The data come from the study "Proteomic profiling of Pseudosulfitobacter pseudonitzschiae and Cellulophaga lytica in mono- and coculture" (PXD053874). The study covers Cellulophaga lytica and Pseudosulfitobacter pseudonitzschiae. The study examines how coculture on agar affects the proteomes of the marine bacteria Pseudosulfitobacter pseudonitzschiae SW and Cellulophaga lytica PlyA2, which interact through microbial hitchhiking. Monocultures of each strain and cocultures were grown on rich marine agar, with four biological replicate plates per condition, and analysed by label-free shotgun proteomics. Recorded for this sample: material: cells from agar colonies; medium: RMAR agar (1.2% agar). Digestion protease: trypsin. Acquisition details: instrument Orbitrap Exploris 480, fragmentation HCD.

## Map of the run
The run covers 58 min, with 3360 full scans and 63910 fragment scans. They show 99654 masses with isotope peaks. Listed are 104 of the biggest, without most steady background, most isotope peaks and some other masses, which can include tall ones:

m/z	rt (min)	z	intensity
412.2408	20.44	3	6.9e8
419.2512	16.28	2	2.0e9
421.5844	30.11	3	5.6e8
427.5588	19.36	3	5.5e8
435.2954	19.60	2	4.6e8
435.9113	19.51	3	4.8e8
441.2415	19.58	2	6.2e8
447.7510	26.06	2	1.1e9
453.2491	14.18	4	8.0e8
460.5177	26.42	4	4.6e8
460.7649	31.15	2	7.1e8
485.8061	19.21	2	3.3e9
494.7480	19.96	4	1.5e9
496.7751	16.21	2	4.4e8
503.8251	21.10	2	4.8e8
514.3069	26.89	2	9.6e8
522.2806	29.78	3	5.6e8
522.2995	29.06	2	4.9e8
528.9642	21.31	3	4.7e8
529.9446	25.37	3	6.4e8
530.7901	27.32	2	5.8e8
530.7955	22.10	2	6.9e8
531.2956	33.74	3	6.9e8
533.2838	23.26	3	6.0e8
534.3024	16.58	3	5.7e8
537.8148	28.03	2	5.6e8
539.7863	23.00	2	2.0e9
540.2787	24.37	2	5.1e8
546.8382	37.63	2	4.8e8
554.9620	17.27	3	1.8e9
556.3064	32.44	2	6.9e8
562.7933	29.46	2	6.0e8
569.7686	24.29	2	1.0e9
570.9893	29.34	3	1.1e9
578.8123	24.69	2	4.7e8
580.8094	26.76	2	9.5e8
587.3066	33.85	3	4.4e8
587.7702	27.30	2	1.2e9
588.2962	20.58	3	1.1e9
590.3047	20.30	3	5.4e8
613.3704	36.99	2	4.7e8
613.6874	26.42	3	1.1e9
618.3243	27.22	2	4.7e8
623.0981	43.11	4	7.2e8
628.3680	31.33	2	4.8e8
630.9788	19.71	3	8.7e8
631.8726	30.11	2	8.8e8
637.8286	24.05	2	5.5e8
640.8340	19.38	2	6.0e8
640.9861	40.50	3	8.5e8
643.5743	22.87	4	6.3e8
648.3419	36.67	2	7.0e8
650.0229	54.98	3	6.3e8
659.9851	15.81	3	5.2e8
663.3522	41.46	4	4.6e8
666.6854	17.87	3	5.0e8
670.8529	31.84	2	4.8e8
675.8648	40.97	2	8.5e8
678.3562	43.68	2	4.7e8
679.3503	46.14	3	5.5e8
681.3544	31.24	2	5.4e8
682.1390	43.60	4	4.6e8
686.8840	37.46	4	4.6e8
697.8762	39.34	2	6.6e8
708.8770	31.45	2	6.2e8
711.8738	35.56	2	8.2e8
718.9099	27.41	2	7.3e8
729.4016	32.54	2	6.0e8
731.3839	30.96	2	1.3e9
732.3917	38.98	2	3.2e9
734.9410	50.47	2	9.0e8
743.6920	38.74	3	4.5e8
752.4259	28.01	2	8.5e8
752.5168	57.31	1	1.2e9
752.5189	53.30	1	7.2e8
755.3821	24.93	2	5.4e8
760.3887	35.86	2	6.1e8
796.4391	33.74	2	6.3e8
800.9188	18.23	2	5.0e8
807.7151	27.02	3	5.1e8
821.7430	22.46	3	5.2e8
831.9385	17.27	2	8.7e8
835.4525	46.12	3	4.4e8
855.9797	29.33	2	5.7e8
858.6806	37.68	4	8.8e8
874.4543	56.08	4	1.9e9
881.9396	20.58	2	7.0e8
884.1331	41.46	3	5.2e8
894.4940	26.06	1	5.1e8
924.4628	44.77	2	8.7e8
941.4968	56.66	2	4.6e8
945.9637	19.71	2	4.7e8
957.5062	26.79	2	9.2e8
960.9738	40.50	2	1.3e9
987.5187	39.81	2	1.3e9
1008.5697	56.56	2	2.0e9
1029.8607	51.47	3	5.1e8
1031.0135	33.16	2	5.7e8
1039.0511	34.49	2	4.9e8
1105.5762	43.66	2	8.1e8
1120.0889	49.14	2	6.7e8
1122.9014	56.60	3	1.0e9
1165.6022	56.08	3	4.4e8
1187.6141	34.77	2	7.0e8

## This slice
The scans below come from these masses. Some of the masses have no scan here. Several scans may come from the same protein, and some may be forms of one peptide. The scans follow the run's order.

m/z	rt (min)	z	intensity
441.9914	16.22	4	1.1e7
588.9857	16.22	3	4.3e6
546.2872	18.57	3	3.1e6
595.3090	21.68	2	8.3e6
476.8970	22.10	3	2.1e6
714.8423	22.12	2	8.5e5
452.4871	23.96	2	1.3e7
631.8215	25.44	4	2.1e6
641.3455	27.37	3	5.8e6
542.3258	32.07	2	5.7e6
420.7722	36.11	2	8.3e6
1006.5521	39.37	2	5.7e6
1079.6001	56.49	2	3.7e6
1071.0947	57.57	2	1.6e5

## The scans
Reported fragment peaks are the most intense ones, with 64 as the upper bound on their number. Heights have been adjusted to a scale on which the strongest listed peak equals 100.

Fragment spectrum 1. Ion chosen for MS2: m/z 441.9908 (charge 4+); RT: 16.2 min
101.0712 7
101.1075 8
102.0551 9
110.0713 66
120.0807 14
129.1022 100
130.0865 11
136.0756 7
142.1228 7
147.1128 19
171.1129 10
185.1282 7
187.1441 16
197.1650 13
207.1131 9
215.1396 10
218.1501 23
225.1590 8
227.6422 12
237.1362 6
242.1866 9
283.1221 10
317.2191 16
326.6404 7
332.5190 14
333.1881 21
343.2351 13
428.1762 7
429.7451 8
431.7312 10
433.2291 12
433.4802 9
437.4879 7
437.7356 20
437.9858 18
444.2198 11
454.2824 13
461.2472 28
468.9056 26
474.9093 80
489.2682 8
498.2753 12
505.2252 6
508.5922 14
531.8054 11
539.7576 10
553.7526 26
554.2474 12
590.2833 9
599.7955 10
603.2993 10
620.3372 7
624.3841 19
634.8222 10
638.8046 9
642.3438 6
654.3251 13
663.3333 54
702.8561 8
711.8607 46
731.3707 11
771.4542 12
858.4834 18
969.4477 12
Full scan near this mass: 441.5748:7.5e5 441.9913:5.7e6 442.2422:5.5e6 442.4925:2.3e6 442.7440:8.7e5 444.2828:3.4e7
Sequence: KLTPGGSEHSFGIHVAK, secure
Protein: DNA mismatch repair protein MutS (mutS, F0RD50)
Peak annotations:
101.0712 7 ?
101.1075 8 a1
102.0551 9 E immonium
110.0713 66 H immonium
120.0807 14 F immonium
129.1022 100 y1-H2O
130.0865 11 y1-NH3
136.0756 7 ?
142.1228 7 ?
147.1128 19 y1
171.1129 10 GI internal
185.1282 7 ?
187.1441 16 LT-CO internal
197.1650 13 ?
207.1131 9 ?
215.1396 10 LT internal
218.1501 23 y2
225.1590 8 b2-NH3
227.6422 12 y4++
237.1362 6 HV internal
242.1866 9 b2
283.1221 10 ?
317.2191 16 y3
326.6404 7 ?
332.5190 14 y9+++
333.1881 21 ?
343.2351 13 b3
428.1762 7 PGGSE internal
429.7451 8 y8++
431.7312 10 ?
433.2291 12 ?
433.4802 9 ?
437.4879 7 parent-H2O++++
437.7356 20 parent-NH3++++
437.9858 18 parent-NH3++++ isotope
444.2198 11 ?
454.2824 13 y4
461.2472 28 ?
468.9056 26 ?
474.9093 80 y14+++
489.2682 8 y9-H2O++
498.2753 12 y9++
505.2252 6 ?
508.5922 14 y15+++
531.8054 11 ?
539.7576 10 ?
553.7526 26 ?
554.2474 12 ?
590.2833 9 ?
599.7955 10 b12++
603.2993 10 ?
620.3372 7 ?
624.3841 19 y6
634.8222 10 y12++
638.8046 9 ?
642.3438 6 ?
654.3251 13 y13-H2O++
663.3333 54 y13++
702.8561 8 y14-H2O++
711.8607 46 y14++
731.3707 11 ?
771.4542 12 y7
858.4834 18 y8
969.4477 12 ?

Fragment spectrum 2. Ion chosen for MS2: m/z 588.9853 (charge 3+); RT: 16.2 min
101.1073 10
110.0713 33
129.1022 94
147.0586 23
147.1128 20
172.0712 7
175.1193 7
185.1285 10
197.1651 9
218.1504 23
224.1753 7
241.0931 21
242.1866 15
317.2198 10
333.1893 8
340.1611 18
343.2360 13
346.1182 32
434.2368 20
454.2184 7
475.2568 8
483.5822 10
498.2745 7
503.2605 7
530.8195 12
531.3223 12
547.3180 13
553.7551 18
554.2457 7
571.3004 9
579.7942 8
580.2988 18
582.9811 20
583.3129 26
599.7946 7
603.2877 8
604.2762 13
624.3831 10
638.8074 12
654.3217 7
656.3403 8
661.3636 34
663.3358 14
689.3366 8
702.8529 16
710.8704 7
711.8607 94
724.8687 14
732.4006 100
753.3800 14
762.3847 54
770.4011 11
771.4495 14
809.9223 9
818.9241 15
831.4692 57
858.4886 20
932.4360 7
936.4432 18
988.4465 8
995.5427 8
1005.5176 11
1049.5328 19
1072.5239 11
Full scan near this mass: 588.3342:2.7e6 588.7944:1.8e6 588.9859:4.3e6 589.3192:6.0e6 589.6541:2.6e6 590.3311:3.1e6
Same neutral mass as scan 1, at another charge and at about the same time. The peaks in common include scan 1's y2, y3, y6, y7, y8, y9++, y13++ and y14++.
Sequence: KLTPGGSEHSFGIHVAK, secure
Protein: DNA mismatch repair protein MutS (mutS, F0RD50)
Peak annotations:
101.1073 10 a1
110.0713 33 H immonium
129.1022 94 y1-H2O
147.0586 23 ?
147.1128 20 y1
172.0712 7 ?
175.1193 7 ?
185.1285 10 ?
197.1651 9 ?
218.1504 23 y2
224.1753 7 b2-H2O
241.0931 21 ?
242.1866 15 b2
317.2198 10 y3
333.1893 8 ?
340.1611 18 ?
343.2360 13 b3
346.1182 32 ?
434.2368 20 ?
454.2184 7 ?
475.2568 8 ?
483.5822 10 ?
498.2745 7 y9++
503.2605 7 ?
530.8195 12 ?
531.3223 12 ?
547.3180 13 ?
553.7551 18 ?
554.2457 7 ?
571.3004 9 ?
579.7942 8 ?
580.2988 18 ?
582.9811 20 parent-H2O+++
583.3129 26 parent-NH3+++
599.7946 7 b12++
603.2877 8 ?
604.2762 13 ?
624.3831 10 y6
638.8074 12 ?
654.3217 7 y13-H2O++
656.3403 8 b13++
661.3636 34 ?
663.3358 14 y13++
689.3366 8 ?
702.8529 16 y14-H2O++
710.8704 7 ?
711.8607 94 y14++
724.8687 14 b14++
732.4006 100 ?
753.3800 14 b8-NH3
762.3847 54 y15++
770.4011 11 b8
771.4495 14 y7
809.9223 9 b16++
818.9241 15 y16++
831.4692 57 ?
858.4886 20 y8
932.4360 7 ?
936.4432 18 ?
988.4465 8 ?
995.5427 8 y9
1005.5176 11 ?
1049.5328 19 ?
1072.5239 11 ?

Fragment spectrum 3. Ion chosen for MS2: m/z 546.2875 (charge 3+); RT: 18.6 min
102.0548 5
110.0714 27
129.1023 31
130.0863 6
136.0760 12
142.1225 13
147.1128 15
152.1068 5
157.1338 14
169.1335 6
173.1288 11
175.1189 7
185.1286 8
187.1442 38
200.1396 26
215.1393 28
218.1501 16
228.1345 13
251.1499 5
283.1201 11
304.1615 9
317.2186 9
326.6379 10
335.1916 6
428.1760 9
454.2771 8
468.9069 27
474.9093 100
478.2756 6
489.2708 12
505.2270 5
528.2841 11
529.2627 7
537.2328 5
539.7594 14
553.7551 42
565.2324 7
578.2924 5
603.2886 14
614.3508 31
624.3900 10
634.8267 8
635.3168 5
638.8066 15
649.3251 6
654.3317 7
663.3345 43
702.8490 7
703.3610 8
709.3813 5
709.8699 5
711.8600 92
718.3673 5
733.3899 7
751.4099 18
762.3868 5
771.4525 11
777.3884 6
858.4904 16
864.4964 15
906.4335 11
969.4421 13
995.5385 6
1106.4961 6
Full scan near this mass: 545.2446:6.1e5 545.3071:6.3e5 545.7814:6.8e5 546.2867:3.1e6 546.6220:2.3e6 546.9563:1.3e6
Compared with scan 2, this peptide measures about 128.09 Da lighter. Recurring here: that scan's y3, y6, y7, y8, y9, y13++, y14++ and y15++. Moved by the same mass: that scan's b3 to 215.1393 (b2 here).
Sequence: LTPGGSEHSFGIHVAK, secure
Protein: DNA mismatch repair protein MutS (mutS, F0RD50)
Peak annotations:
102.0548 5 E immonium
110.0714 27 H immonium
129.1023 31 y1-H2O
130.0863 6 y1-NH3
136.0760 12 ?
142.1225 13 ?
147.1128 15 y1
152.1068 5 ?
157.1338 14 ?
169.1335 6 ?
173.1288 11 ?
175.1189 7 ?
185.1286 8 ?
187.1442 38 a2
200.1396 26 y2-H2O
215.1393 28 b2
218.1501 16 y2
228.1345 13 ?
251.1499 5 ?
283.1201 11 ?
304.1615 9 ?
317.2186 9 y3
326.6379 10 ?
335.1916 6 ?
428.1760 9 PGGSE internal
454.2771 8 y4
468.9069 27 ?
474.9093 100 y14+++
478.2756 6 ?
489.2708 12 y9-H2O++
505.2270 5 ?
528.2841 11 ?
529.2627 7 ?
537.2328 5 ?
539.7594 14 ?
553.7551 42 ?
565.2324 7 ?
578.2924 5 ?
603.2886 14 ?
614.3508 31 ?
624.3900 10 y6
634.8267 8 y12++
635.3168 5 ?
638.8066 15 ?
649.3251 6 ?
654.3317 7 y13-H2O++
663.3345 43 y13++
702.8490 7 y14-H2O++
703.3610 8 ?
709.3813 5 ?
709.8699 5 ?
711.8600 92 y14++
718.3673 5 ?
733.3899 7 ?
751.4099 18 ?
762.3868 5 y15++
771.4525 11 y7
777.3884 6 ?
858.4904 16 y8
864.4964 15 ?
906.4335 11 ?
969.4421 13 ?
995.5385 6 y9
1106.4961 6 ?
Probable second peptide in the scan: NILHPLQEK (2+), giving b2 228.1345, b4 478.2756, y5 614.3508, y6 751.4099, y7 864.4964

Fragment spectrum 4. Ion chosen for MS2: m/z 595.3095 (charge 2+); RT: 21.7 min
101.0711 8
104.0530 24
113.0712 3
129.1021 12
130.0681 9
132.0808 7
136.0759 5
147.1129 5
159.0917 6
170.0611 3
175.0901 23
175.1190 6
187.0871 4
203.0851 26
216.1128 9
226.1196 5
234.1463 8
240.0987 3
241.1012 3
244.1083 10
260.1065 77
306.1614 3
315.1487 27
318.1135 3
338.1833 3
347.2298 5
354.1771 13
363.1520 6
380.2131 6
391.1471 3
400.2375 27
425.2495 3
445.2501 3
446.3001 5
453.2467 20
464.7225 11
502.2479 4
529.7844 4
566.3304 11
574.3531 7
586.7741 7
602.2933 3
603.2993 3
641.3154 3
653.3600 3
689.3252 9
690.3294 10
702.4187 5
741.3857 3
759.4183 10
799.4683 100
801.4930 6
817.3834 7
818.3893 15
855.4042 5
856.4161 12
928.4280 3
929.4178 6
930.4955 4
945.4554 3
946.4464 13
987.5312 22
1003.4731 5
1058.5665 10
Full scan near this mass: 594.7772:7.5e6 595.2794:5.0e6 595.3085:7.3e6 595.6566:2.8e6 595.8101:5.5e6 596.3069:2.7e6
Sequence: MAGMPQQVISK, secure
Protein: DNA mismatch repair protein MutS (mutS, F0RD50)
Peak annotations:
101.0711 8 Q immonium
104.0530 24 M immonium
113.0712 3 ?
129.1021 12 y1-H2O
130.0681 9 ?
132.0808 7 ?
136.0759 5 ?
147.1129 5 y1
159.0917 6 ?
170.0611 3 ?
175.0901 23 a2
175.1190 6 ?
187.0871 4 ?
203.0851 26 b2
216.1128 9 ?
226.1196 5 PQ internal
234.1463 8 y2
240.0987 3 ?
241.1012 3 ?
244.1083 10 ?
260.1065 77 b3
306.1614 3 ?
315.1487 27 ?
318.1135 3 ?
338.1833 3 ?
347.2298 5 y3
354.1771 13 PQQ internal
363.1520 6 a4
380.2131 6 ?
391.1471 3 b4
400.2375 27 y7++
425.2495 3 ?
445.2501 3 ?
446.3001 5 y4
453.2467 20 PQQV internal
464.7225 11 ?
502.2479 4 ?
529.7844 4 y10++
566.3304 11 PQQVI internal
574.3531 7 y5
586.7741 7 ?
602.2933 3 ?
603.2993 3 ?
641.3154 3 ?
653.3600 3 PQQVIS internal
689.3252 9 ?
690.3294 10 ?
702.4187 5 y6
741.3857 3 ?
759.4183 10 ?
799.4683 100 y7
801.4930 6 ?
817.3834 7 ?
818.3893 15 ?
855.4042 5 ?
856.4161 12 ?
928.4280 3 ?
929.4178 6 ?
930.4955 4 ?
945.4554 3 ?
946.4464 13 ?
987.5312 22 y9
1003.4731 5 ?
1058.5665 10 y10

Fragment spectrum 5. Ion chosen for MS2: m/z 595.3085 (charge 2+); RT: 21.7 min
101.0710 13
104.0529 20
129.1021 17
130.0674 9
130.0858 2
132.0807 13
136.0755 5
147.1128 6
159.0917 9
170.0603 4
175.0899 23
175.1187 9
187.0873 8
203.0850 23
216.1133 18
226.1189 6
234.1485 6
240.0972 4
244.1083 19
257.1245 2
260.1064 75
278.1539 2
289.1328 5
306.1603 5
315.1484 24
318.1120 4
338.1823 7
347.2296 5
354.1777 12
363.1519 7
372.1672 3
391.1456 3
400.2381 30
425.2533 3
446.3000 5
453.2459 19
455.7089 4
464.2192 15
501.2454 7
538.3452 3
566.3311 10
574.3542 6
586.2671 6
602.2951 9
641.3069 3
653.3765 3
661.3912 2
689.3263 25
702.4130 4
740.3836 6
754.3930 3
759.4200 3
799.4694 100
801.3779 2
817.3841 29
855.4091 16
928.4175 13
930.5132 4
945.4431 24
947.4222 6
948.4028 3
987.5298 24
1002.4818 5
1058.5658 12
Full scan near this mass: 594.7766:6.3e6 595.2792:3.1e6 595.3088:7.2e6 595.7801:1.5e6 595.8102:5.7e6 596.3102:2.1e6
Same precursor as scan 4 and at about the same time. Shared peaks include that scan's y3, y4, y5, y6, y7, y7++, y9 and y10.
Sequence: MAGMPQQVISK, secure
Protein: DNA mismatch repair protein MutS (mutS, F0RD50)
Peak annotations:
101.0710 13 Q immonium
104.0529 20 M immonium
129.1021 17 y1-H2O
130.0674 9 ?
130.0858 2 y1-NH3
132.0807 13 ?
136.0755 5 ?
147.1128 6 y1
159.0917 9 ?
170.0603 4 ?
175.0899 23 a2
175.1187 9 ?
187.0873 8 ?
203.0850 23 b2
216.1133 18 ?
226.1189 6 PQ internal
234.1485 6 y2
240.0972 4 ?
244.1083 19 ?
257.1245 2 QQ internal
260.1064 75 b3
278.1539 2 ?
289.1328 5 ?
306.1603 5 ?
315.1484 24 ?
318.1120 4 ?
338.1823 7 ?
347.2296 5 y3
354.1777 12 PQQ internal
363.1519 7 a4
372.1672 3 ?
391.1456 3 b4
400.2381 30 y7++
425.2533 3 ?
446.3000 5 y4
453.2459 19 PQQV internal
455.7089 4 ?
464.2192 15 ?
501.2454 7 ?
538.3452 3 ?
566.3311 10 PQQVI internal
574.3542 6 y5
586.2671 6 ?
602.2951 9 ?
641.3069 3 ?
653.3765 3 ?
661.3912 2 ?
689.3263 25 ?
702.4130 4 y6
740.3836 6 ?
754.3930 3 ?
759.4200 3 ?
799.4694 100 y7
801.3779 2 ?
817.3841 29 ?
855.4091 16 ?
928.4175 13 ?
930.5132 4 y8
945.4431 24 ?
947.4222 6 ?
948.4028 3 ?
987.5298 24 y9
1002.4818 5 ?
1058.5658 12 y10
Probable second peptide in the scan: GWQQSTYYR (2+), giving y1 175.1187, b2 244.1083, y2 338.1823, b3 372.1672, y3 501.2454, y4 602.2951, y5 689.3263, y6 817.3841, y7 945.4431

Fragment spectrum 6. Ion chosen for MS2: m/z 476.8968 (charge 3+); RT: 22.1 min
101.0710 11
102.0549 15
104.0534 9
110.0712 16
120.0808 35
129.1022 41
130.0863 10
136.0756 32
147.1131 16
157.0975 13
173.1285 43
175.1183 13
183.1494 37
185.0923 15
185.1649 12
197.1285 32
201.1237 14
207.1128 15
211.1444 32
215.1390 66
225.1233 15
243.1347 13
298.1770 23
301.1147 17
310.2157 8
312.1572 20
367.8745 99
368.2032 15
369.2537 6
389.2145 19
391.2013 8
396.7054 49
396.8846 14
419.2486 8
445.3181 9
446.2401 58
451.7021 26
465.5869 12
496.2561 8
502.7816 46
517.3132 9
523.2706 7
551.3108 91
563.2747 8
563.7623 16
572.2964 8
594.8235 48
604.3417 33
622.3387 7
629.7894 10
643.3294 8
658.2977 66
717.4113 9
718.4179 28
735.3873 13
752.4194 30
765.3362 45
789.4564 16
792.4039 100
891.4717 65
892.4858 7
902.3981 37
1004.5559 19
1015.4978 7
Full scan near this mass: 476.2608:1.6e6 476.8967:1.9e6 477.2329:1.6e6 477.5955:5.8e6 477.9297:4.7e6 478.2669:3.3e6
Sequence: IGDQLHGC[+71.0371]DMLR, probable
Protein: DNA mismatch repair protein MutS (mutS, F0RD50)
Peak annotations:
101.0710 11 Q immonium
102.0549 15 ?
104.0534 9 M immonium
110.0712 16 H immonium
120.0808 35 ?
129.1022 41 ?
130.0863 10 ?
136.0756 32 ?
147.1131 16 ?
157.0975 13 ?
173.1285 43 ?
175.1183 13 y1
183.1494 37 ?
185.0923 15 ?
185.1649 12 ?
197.1285 32 ?
201.1237 14 ?
207.1128 15 ?
211.1444 32 ?
215.1390 66 ?
225.1233 15 ?
243.1347 13 ?
298.1770 23 ?
301.1147 17 ?
310.2157 8 ?
312.1572 20 ?
367.8745 99 ?
368.2032 15 ?
369.2537 6 ?
389.2145 19 ?
391.2013 8 ?
396.7054 49 ?
396.8846 14 ?
419.2486 8 y3
445.3181 9 ?
446.2401 58 ?
451.7021 26 y7++
465.5869 12 ?
496.2561 8 ?
502.7816 46 ?
517.3132 9 ?
523.2706 7 ?
551.3108 91 ?
563.2747 8 y9-H2O++
563.7623 16 y9-NH3++
572.2964 8 ?
594.8235 48 ?
604.3417 33 ?
622.3387 7 ?
629.7894 10 y10++
643.3294 8 ?
658.2977 66 y11++
717.4113 9 ?
718.4179 28 ?
735.3873 13 ?
752.4194 30 ?
765.3362 45 y6
789.4564 16 ?
792.4039 100 ?
891.4717 65 ?
892.4858 7 ?
902.3981 37 y7
1004.5559 19 ?
1015.4978 7 y8

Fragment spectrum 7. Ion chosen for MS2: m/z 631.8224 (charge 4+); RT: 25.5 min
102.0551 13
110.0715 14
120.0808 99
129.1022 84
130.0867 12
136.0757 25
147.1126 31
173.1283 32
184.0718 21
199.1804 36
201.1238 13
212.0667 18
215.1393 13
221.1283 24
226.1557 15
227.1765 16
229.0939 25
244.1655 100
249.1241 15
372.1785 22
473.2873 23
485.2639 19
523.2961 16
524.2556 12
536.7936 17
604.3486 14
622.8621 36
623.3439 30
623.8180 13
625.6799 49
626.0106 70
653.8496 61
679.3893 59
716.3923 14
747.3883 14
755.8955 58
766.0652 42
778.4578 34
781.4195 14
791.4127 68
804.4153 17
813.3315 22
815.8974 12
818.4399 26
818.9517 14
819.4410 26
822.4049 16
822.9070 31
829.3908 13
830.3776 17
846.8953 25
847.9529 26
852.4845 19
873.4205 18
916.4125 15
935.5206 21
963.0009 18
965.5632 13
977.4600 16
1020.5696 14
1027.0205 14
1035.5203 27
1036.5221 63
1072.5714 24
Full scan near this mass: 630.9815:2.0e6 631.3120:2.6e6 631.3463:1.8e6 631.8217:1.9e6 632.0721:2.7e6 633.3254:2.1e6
Sequence: NNGGEKTELAGFPHHSLNTYLPK, secure
Protein: DNA mismatch repair protein MutS (mutS, F0RD50)
Peak annotations:
102.0551 13 E immonium
110.0715 14 H immonium
120.0808 99 F immonium
129.1022 84 y1-H2O
130.0867 12 y1-NH3
136.0757 25 Y immonium
147.1126 31 y1
173.1283 32 SL-CO internal
184.0718 21 ?
199.1804 36 ?
201.1238 13 SL internal
212.0667 18 b2-NH3
215.1393 13 ?
221.1283 24 ?
226.1557 15 y2-H2O
227.1765 16 ?
229.0939 25 b2
244.1655 100 y2
249.1241 15 ?
372.1785 22 PHH internal
473.2873 23 ?
485.2639 19 y12+++
523.2961 16 ?
524.2556 12 ?
536.7936 17 y9++
604.3486 14 ?
622.8621 36 ?
623.3439 30 ?
623.8180 13 ?
625.6799 49 ?
626.0106 70 ?
653.8496 61 y11++
679.3893 59 ?
716.3923 14 ?
747.3883 14 y13-NH3++
755.8955 58 y13++
766.0652 42 y21+++
778.4578 34 ?
781.4195 14 ?
791.4127 68 y14++
804.4153 17 ?
813.3315 22 b8-NH3
815.8974 12 ?
818.4399 26 ?
818.9517 14 ?
819.4410 26 ?
822.4049 16 ?
822.9070 31 ?
829.3908 13 ?
830.3776 17 ?
846.8953 25 ?
847.9529 26 y15++
852.4845 19 ?
873.4205 18 ?
916.4125 15 ?
935.5206 21 y8
963.0009 18 y17++
965.5632 13 ?
977.4600 16 ?
1020.5696 14 ?
1027.0205 14 ?
1035.5203 27 ?
1036.5221 63 ?
1072.5714 24 y9

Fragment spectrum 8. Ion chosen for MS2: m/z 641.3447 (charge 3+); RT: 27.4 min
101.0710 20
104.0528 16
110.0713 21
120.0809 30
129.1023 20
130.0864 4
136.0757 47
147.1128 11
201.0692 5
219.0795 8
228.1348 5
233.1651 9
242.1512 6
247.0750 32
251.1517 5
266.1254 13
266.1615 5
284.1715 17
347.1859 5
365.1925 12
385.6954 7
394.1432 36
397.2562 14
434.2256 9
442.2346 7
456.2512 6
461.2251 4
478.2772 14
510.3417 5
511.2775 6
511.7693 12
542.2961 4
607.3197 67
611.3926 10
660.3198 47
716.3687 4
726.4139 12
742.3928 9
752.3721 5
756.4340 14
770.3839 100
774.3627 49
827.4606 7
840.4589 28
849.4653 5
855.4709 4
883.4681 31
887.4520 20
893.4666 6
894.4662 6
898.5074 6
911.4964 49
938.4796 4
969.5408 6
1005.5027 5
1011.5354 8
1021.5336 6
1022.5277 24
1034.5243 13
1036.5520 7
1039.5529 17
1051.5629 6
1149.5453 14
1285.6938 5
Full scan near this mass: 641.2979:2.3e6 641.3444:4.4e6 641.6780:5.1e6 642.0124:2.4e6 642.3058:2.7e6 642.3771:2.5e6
Sequence: HQVIEYLQANDTILHK, secure
Protein: DNA mismatch repair protein MutS (mutS, F0RD50)
Peak annotations:
101.0710 20 Q immonium
104.0528 16 ?
110.0713 21 H immonium
120.0809 30 ?
129.1023 20 y1-H2O
130.0864 4 y1-NH3
136.0757 47 Y immonium
147.1128 11 y1
201.0692 5 ?
219.0795 8 ?
228.1348 5 QV internal
233.1651 9 ?
242.1512 6 LQ internal
247.0750 32 ?
251.1517 5 LH internal
266.1254 13 b2
266.1615 5 y2-H2O
284.1715 17 y2
347.1859 5 b3-H2O
365.1925 12 b3
385.6954 7 b6++
394.1432 36 ?
397.2562 14 y3
434.2256 9 ?
442.2346 7 b7++
456.2512 6 y8++
461.2251 4 ?
478.2772 14 b4
510.3417 5 y4
511.2775 6 y9-H2O++
511.7693 12 y9-NH3++
542.2961 4 ?
607.3197 67 b5
611.3926 10 y5
660.3198 47 ?
716.3687 4 ?
726.4139 12 y6
742.3928 9 a6
752.3721 5 b6-H2O
756.4340 14 ?
770.3839 100 b6
774.3627 49 ?
827.4606 7 ?
840.4589 28 y7
849.4653 5 ?
855.4709 4 a7
883.4681 31 b7
887.4520 20 ?
893.4666 6 ?
894.4662 6 y8-NH3
898.5074 6 ?
911.4964 49 y8
938.4796 4 ?
969.5408 6 ?
1005.5027 5 ?
1011.5354 8 b8
1021.5336 6 y9-H2O
1022.5277 24 y9-NH3
1034.5243 13 ?
1036.5520 7 ?
1039.5529 17 y9
1051.5629 6 ?
1149.5453 14 ?
1285.6938 5 ?
Probable second peptide in the scan: MDFINPESAEK (2+), giving b2 247.0750, b3 394.1432, y4 434.2256, y6 660.3198, y7 774.3627, y8 887.4520, y10 1149.5453

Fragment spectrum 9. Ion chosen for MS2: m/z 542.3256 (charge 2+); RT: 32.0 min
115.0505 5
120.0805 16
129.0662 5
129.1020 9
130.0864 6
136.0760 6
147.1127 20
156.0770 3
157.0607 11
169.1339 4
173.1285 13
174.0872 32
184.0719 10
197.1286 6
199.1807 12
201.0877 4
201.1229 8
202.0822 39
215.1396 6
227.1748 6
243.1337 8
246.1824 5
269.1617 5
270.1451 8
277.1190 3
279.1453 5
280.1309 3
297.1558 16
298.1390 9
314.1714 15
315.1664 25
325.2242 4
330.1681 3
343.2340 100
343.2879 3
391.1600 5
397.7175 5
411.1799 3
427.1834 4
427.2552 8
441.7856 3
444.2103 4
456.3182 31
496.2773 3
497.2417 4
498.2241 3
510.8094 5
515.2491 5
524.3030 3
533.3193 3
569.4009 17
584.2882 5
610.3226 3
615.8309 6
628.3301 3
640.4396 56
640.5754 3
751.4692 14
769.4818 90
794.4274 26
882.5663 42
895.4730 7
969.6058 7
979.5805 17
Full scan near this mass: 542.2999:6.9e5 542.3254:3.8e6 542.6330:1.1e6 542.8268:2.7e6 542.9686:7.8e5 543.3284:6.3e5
Sequence: NSLEAILPVK, secure
Protein: DNA mismatch repair protein MutS (mutS, F0RD50)
Peak annotations:
115.0505 5 ?
120.0805 16 ?
129.0662 5 ?
129.1020 9 y1-H2O
130.0864 6 y1-NH3
136.0760 6 ?
147.1127 20 y1
156.0770 3 ?
157.0607 11 ?
169.1339 4 PV-CO internal
173.1285 13 SL-CO internal
174.0872 32 a2
184.0719 10 b2-H2O
197.1286 6 PV internal
199.1807 12 IL-CO internal
201.0877 4 EA internal
201.1229 8 SL internal
202.0822 39 b2
215.1396 6 LE-CO internal
227.1748 6 IL internal
243.1337 8 LE internal
246.1824 5 y2
269.1617 5 ?
270.1451 8 ?
277.1190 3 ?
279.1453 5 ?
280.1309 3 ?
297.1558 16 b3-H2O
298.1390 9 b3-NH3
314.1714 15 LEA internal
315.1664 25 b3
325.2242 4 y3-H2O
330.1681 3 SLE internal
343.2340 100 y3
343.2879 3 ?
391.1600 5 ?
397.7175 5 ?
411.1799 3 ?
427.1834 4 b4-NH3
427.2552 8 LEAI internal
441.7856 3 y8++
444.2103 4 b4
456.3182 31 y4
496.2773 3 ?
497.2417 4 ?
498.2241 3 b5-NH3
510.8094 5 ?
515.2491 5 b5
524.3030 3 ?
533.3193 3 parent-H2O++
569.4009 17 y5
584.2882 5 ?
610.3226 3 b6-H2O
615.8309 6 ?
628.3301 3 b6
640.4396 56 y6
640.5754 3 ?
751.4692 14 y7-H2O
769.4818 90 y7
794.4274 26 ?
882.5663 42 y8
895.4730 7 ?
969.6058 7 y9
979.5805 17 ?

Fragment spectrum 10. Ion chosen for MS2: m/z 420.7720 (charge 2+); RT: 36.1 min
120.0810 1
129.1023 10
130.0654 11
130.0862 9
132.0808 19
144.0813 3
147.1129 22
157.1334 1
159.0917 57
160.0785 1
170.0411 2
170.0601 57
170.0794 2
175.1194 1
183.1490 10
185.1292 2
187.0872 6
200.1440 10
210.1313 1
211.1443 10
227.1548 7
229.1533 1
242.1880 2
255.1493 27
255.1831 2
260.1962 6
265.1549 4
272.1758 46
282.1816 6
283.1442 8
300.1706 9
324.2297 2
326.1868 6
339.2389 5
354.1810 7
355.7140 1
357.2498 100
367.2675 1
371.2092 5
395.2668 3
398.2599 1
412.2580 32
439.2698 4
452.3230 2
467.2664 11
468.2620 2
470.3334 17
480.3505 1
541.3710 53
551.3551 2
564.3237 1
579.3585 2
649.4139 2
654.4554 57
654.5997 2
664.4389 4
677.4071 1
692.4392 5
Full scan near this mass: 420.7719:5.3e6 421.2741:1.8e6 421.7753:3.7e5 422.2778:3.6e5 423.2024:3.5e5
Sequence: WLALPLK, secure
Protein: DNA mismatch repair protein MutS (mutS, F0RD50)
Peak annotations:
120.0810 1 ?
129.1023 10 y1-H2O
130.0654 11 ?
130.0862 9 y1-NH3
132.0808 19 ?
144.0813 3 ?
147.1129 22 y1
157.1334 1 LA-CO internal
159.0917 57 W immonium
160.0785 1 ?
170.0411 2 ?
170.0601 57 ?
170.0794 2 ?
175.1194 1 ?
183.1490 10 LP-CO internal
185.1292 2 LA internal
187.0872 6 ?
200.1440 10 ?
210.1313 1 ?
211.1443 10 LP internal
227.1548 7 y4-NH3++
229.1533 1 ?
242.1880 2 y2-H2O
255.1493 27 ?
255.1831 2 ?
260.1962 6 y2
265.1549 4 ?
272.1758 46 a2
282.1816 6 ALP internal
283.1442 8 ?
300.1706 9 b2
324.2297 2 LPL internal
326.1868 6 ?
339.2389 5 y3-H2O
354.1810 7 ?
355.7140 1 ?
357.2498 100 y3
367.2675 1 ?
371.2092 5 b3
395.2668 3 LALP internal
398.2599 1 ?
412.2580 32 parent-NH3++
439.2698 4 ?
452.3230 2 y4-H2O
467.2664 11 ?
468.2620 2 ?
470.3334 17 y4
480.3505 1 ?
541.3710 53 y5
551.3551 2 ?
564.3237 1 ?
579.3585 2 ?
649.4139 2 ?
654.4554 57 y6
654.5997 2 ?
664.4389 4 ?
677.4071 1 ?
692.4392 5 ?

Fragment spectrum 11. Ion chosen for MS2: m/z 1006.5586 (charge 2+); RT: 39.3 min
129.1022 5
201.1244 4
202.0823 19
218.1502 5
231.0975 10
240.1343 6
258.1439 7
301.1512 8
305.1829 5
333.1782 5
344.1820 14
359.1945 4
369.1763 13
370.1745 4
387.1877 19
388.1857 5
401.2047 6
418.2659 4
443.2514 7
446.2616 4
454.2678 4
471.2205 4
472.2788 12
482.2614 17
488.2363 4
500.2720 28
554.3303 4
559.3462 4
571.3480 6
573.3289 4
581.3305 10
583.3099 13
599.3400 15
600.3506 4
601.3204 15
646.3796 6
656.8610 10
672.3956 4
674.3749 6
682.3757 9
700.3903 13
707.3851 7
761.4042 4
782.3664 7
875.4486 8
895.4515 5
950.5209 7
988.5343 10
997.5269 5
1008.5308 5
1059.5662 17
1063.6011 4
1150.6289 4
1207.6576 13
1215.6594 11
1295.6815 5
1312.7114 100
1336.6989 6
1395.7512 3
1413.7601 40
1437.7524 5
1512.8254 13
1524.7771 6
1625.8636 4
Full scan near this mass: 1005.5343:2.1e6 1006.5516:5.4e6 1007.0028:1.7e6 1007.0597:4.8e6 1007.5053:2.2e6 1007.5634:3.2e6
Sequence: GVTELVTPGVALNDDILSAK, probable
Protein: DNA mismatch repair protein MutS (mutS, F0RD50)
Peak annotations:
129.1022 5 a2
201.1244 4 y2-NH3
202.0823 19 ?
218.1502 5 y2
231.0975 10 TE internal
240.1343 6 b3-H2O
258.1439 7 b3
301.1512 8 ?
305.1829 5 y3
333.1782 5 ?
344.1820 14 TEL internal
359.1945 4 a4
369.1763 13 b4-H2O
370.1745 4 ?
387.1877 19 b4
388.1857 5 ?
401.2047 6 ?
418.2659 4 y4
443.2514 7 VTEL internal
446.2616 4 ?
454.2678 4 ?
471.2205 4 ?
472.2788 12 a5
482.2614 17 b5-H2O
488.2363 4 ?
500.2720 28 b5
554.3303 4 ?
559.3462 4 ?
571.3480 6 a6
573.3289 4 ?
581.3305 10 b6-H2O
583.3099 13 ?
599.3400 15 b6
600.3506 4 ?
601.3204 15 ?
646.3796 6 y6
656.8610 10 y13++
672.3956 4 a7
674.3749 6 ?
682.3757 9 b7-H2O
700.3903 13 b7
707.3851 7 y14++
761.4042 4 y7
782.3664 7 ?
875.4486 8 y8
895.4515 5 ?
950.5209 7 ?
988.5343 10 y9
997.5269 5 ?
1008.5308 5 ?
1059.5662 17 y10
1063.6011 4 ?
1150.6289 4 ?
1207.6576 13 ?
1215.6594 11 y12
1295.6815 5 y13-NH3
1312.7114 100 y13
1336.6989 6 ?
1395.7512 3 y14-H2O
1413.7601 40 y14
1437.7524 5 ?
1512.8254 13 y15
1524.7771 6 ?
1625.8636 4 ?
Probable second peptide in the scan: SNVSTSTEGSLYIDLIDAK (2+), giving b2 202.0823, b3 301.1512, y3 333.1782, b4 388.1857, y4 446.2616, y5 559.3462, y6 674.3749, y8 950.5209, y9 1063.6011, y11 1207.6576, y12 1336.6989, y13 1437.7524, y14 1524.7771

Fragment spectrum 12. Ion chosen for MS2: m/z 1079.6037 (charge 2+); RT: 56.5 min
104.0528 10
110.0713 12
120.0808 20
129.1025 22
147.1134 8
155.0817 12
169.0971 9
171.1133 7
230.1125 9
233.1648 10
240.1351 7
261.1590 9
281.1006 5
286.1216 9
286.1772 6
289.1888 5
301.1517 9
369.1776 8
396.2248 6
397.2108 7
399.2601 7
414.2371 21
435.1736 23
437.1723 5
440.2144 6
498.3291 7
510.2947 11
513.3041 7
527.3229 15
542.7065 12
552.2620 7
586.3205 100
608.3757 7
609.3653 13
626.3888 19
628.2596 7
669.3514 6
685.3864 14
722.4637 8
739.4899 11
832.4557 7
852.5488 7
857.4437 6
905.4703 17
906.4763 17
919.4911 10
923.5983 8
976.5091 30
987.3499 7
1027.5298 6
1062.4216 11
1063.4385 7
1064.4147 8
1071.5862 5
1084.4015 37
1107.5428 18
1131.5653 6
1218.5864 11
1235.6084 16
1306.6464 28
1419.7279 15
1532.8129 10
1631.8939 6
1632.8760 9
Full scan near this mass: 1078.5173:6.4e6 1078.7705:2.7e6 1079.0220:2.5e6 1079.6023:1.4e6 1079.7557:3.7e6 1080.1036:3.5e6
Sequence: QTALIVLLAQMGSFVPAEAAK, secure
Protein: DNA mismatch repair protein MutS (mutS, F0RD50)
Peak annotations:
104.0528 10 M immonium
110.0713 12 ?
120.0808 20 F immonium
129.1025 22 y1-H2O
147.1134 8 y1
155.0817 12 ?
169.0971 9 PA internal
171.1133 7 ?
230.1125 9 b2
233.1648 10 ?
240.1351 7 ?
261.1590 9 ?
281.1006 5 ?
286.1216 9 ?
286.1772 6 TAL internal
289.1888 5 y3
301.1517 9 b3
369.1776 8 PAEA internal
396.2248 6 b4-H2O
397.2108 7 b4-NH3
399.2601 7 TALI internal
414.2371 21 b4
435.1736 23 ?
437.1723 5 ?
440.2144 6 PAEAA internal
498.3291 7 ?
510.2947 11 b5-NH3
513.3041 7 ?
527.3229 15 b5
542.7065 12 ?
552.2620 7 ?
586.3205 100 y6
608.3757 7 b6-H2O
609.3653 13 b6-NH3
626.3888 19 b6
628.2596 7 ?
669.3514 6 ?
685.3864 14 y7
722.4637 8 ?
739.4899 11 ?
832.4557 7 y8
852.5488 7 b8
857.4437 6 ?
905.4703 17 ?
906.4763 17 ?
919.4911 10 y9
923.5983 8 b9
976.5091 30 y10
987.3499 7 ?
1027.5298 6 ?
1062.4216 11 ?
1063.4385 7 ?
1064.4147 8 ?
1071.5862 5 ?
1084.4015 37 ?
1107.5428 18 y11
1131.5653 6 ?
1218.5864 11 y12-NH3
1235.6084 16 y12
1306.6464 28 y13
1419.7279 15 y14
1532.8129 10 y15
1631.8939 6 y16
1632.8760 9 ?

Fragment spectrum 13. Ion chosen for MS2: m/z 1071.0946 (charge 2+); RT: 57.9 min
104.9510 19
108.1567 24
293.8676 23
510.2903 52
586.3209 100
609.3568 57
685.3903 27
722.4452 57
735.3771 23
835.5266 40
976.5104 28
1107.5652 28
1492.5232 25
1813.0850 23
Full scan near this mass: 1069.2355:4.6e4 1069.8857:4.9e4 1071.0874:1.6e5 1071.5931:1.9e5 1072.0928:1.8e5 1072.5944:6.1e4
Relative to scan 12, this peptide measures about 17.02 Da lighter. Recurring here: scan 12's y6, y7, y10 and y11. Shifted by that mass: that scan's b6 to 609.3568, b8 to 835.5266.
Sequence: (-17.03)-QTALIVLLAQMGSFVPAEAAK, probable
Protein: DNA mismatch repair protein MutS (mutS, F0RD50)
Peak annotations:
104.9510 19 ?
108.1567 24 ?
293.8676 23 ?
510.2903 52 b5
586.3209 100 y6
609.3568 57 b6
685.3903 27 y7
722.4452 57 b7
735.3771 23 ?
835.5266 40 b8
976.5104 28 y10
1107.5652 28 y11
1492.5232 25 ?
1813.0850 23 ?

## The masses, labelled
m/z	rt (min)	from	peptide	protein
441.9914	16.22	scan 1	KLTPGGSEHSFGIHVAK	mutS
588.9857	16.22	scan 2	KLTPGGSEHSFGIHVAK	mutS
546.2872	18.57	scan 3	LTPGGSEHSFGIHVAK	mutS
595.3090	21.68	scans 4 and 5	MAGMPQQVISK	mutS
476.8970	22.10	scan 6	IGDQLHGC[+71.0371]DMLR	mutS
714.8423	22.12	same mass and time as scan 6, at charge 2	IGDQLHGC[+71.0371]DMLR	mutS
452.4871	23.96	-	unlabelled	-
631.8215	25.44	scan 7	NNGGEKTELAGFPHHSLNTYLPK	mutS
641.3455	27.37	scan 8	HQVIEYLQANDTILHK	mutS
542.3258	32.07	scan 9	NSLEAILPVK	mutS
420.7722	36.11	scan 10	WLALPLK	mutS
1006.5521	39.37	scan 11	GVTELVTPGVALNDDILSAK	mutS
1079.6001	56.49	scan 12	QTALIVLLAQMGSFVPAEAAK	mutS
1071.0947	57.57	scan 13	(-17.03)-QTALIVLLAQMGSFVPAEAAK	mutS

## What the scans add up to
- Scans 1, 2, 3, 4, 5, 6, 7, 8, 9, 10, 11, 12 and 13: 10 peptides of DNA mismatch repair protein MutS (mutS, F0RD50). These scans cover residues 61-83, 110-129, 311-317, 326-341, 374-383, 397-408, 633-653 and 769-796 of its 875 residues.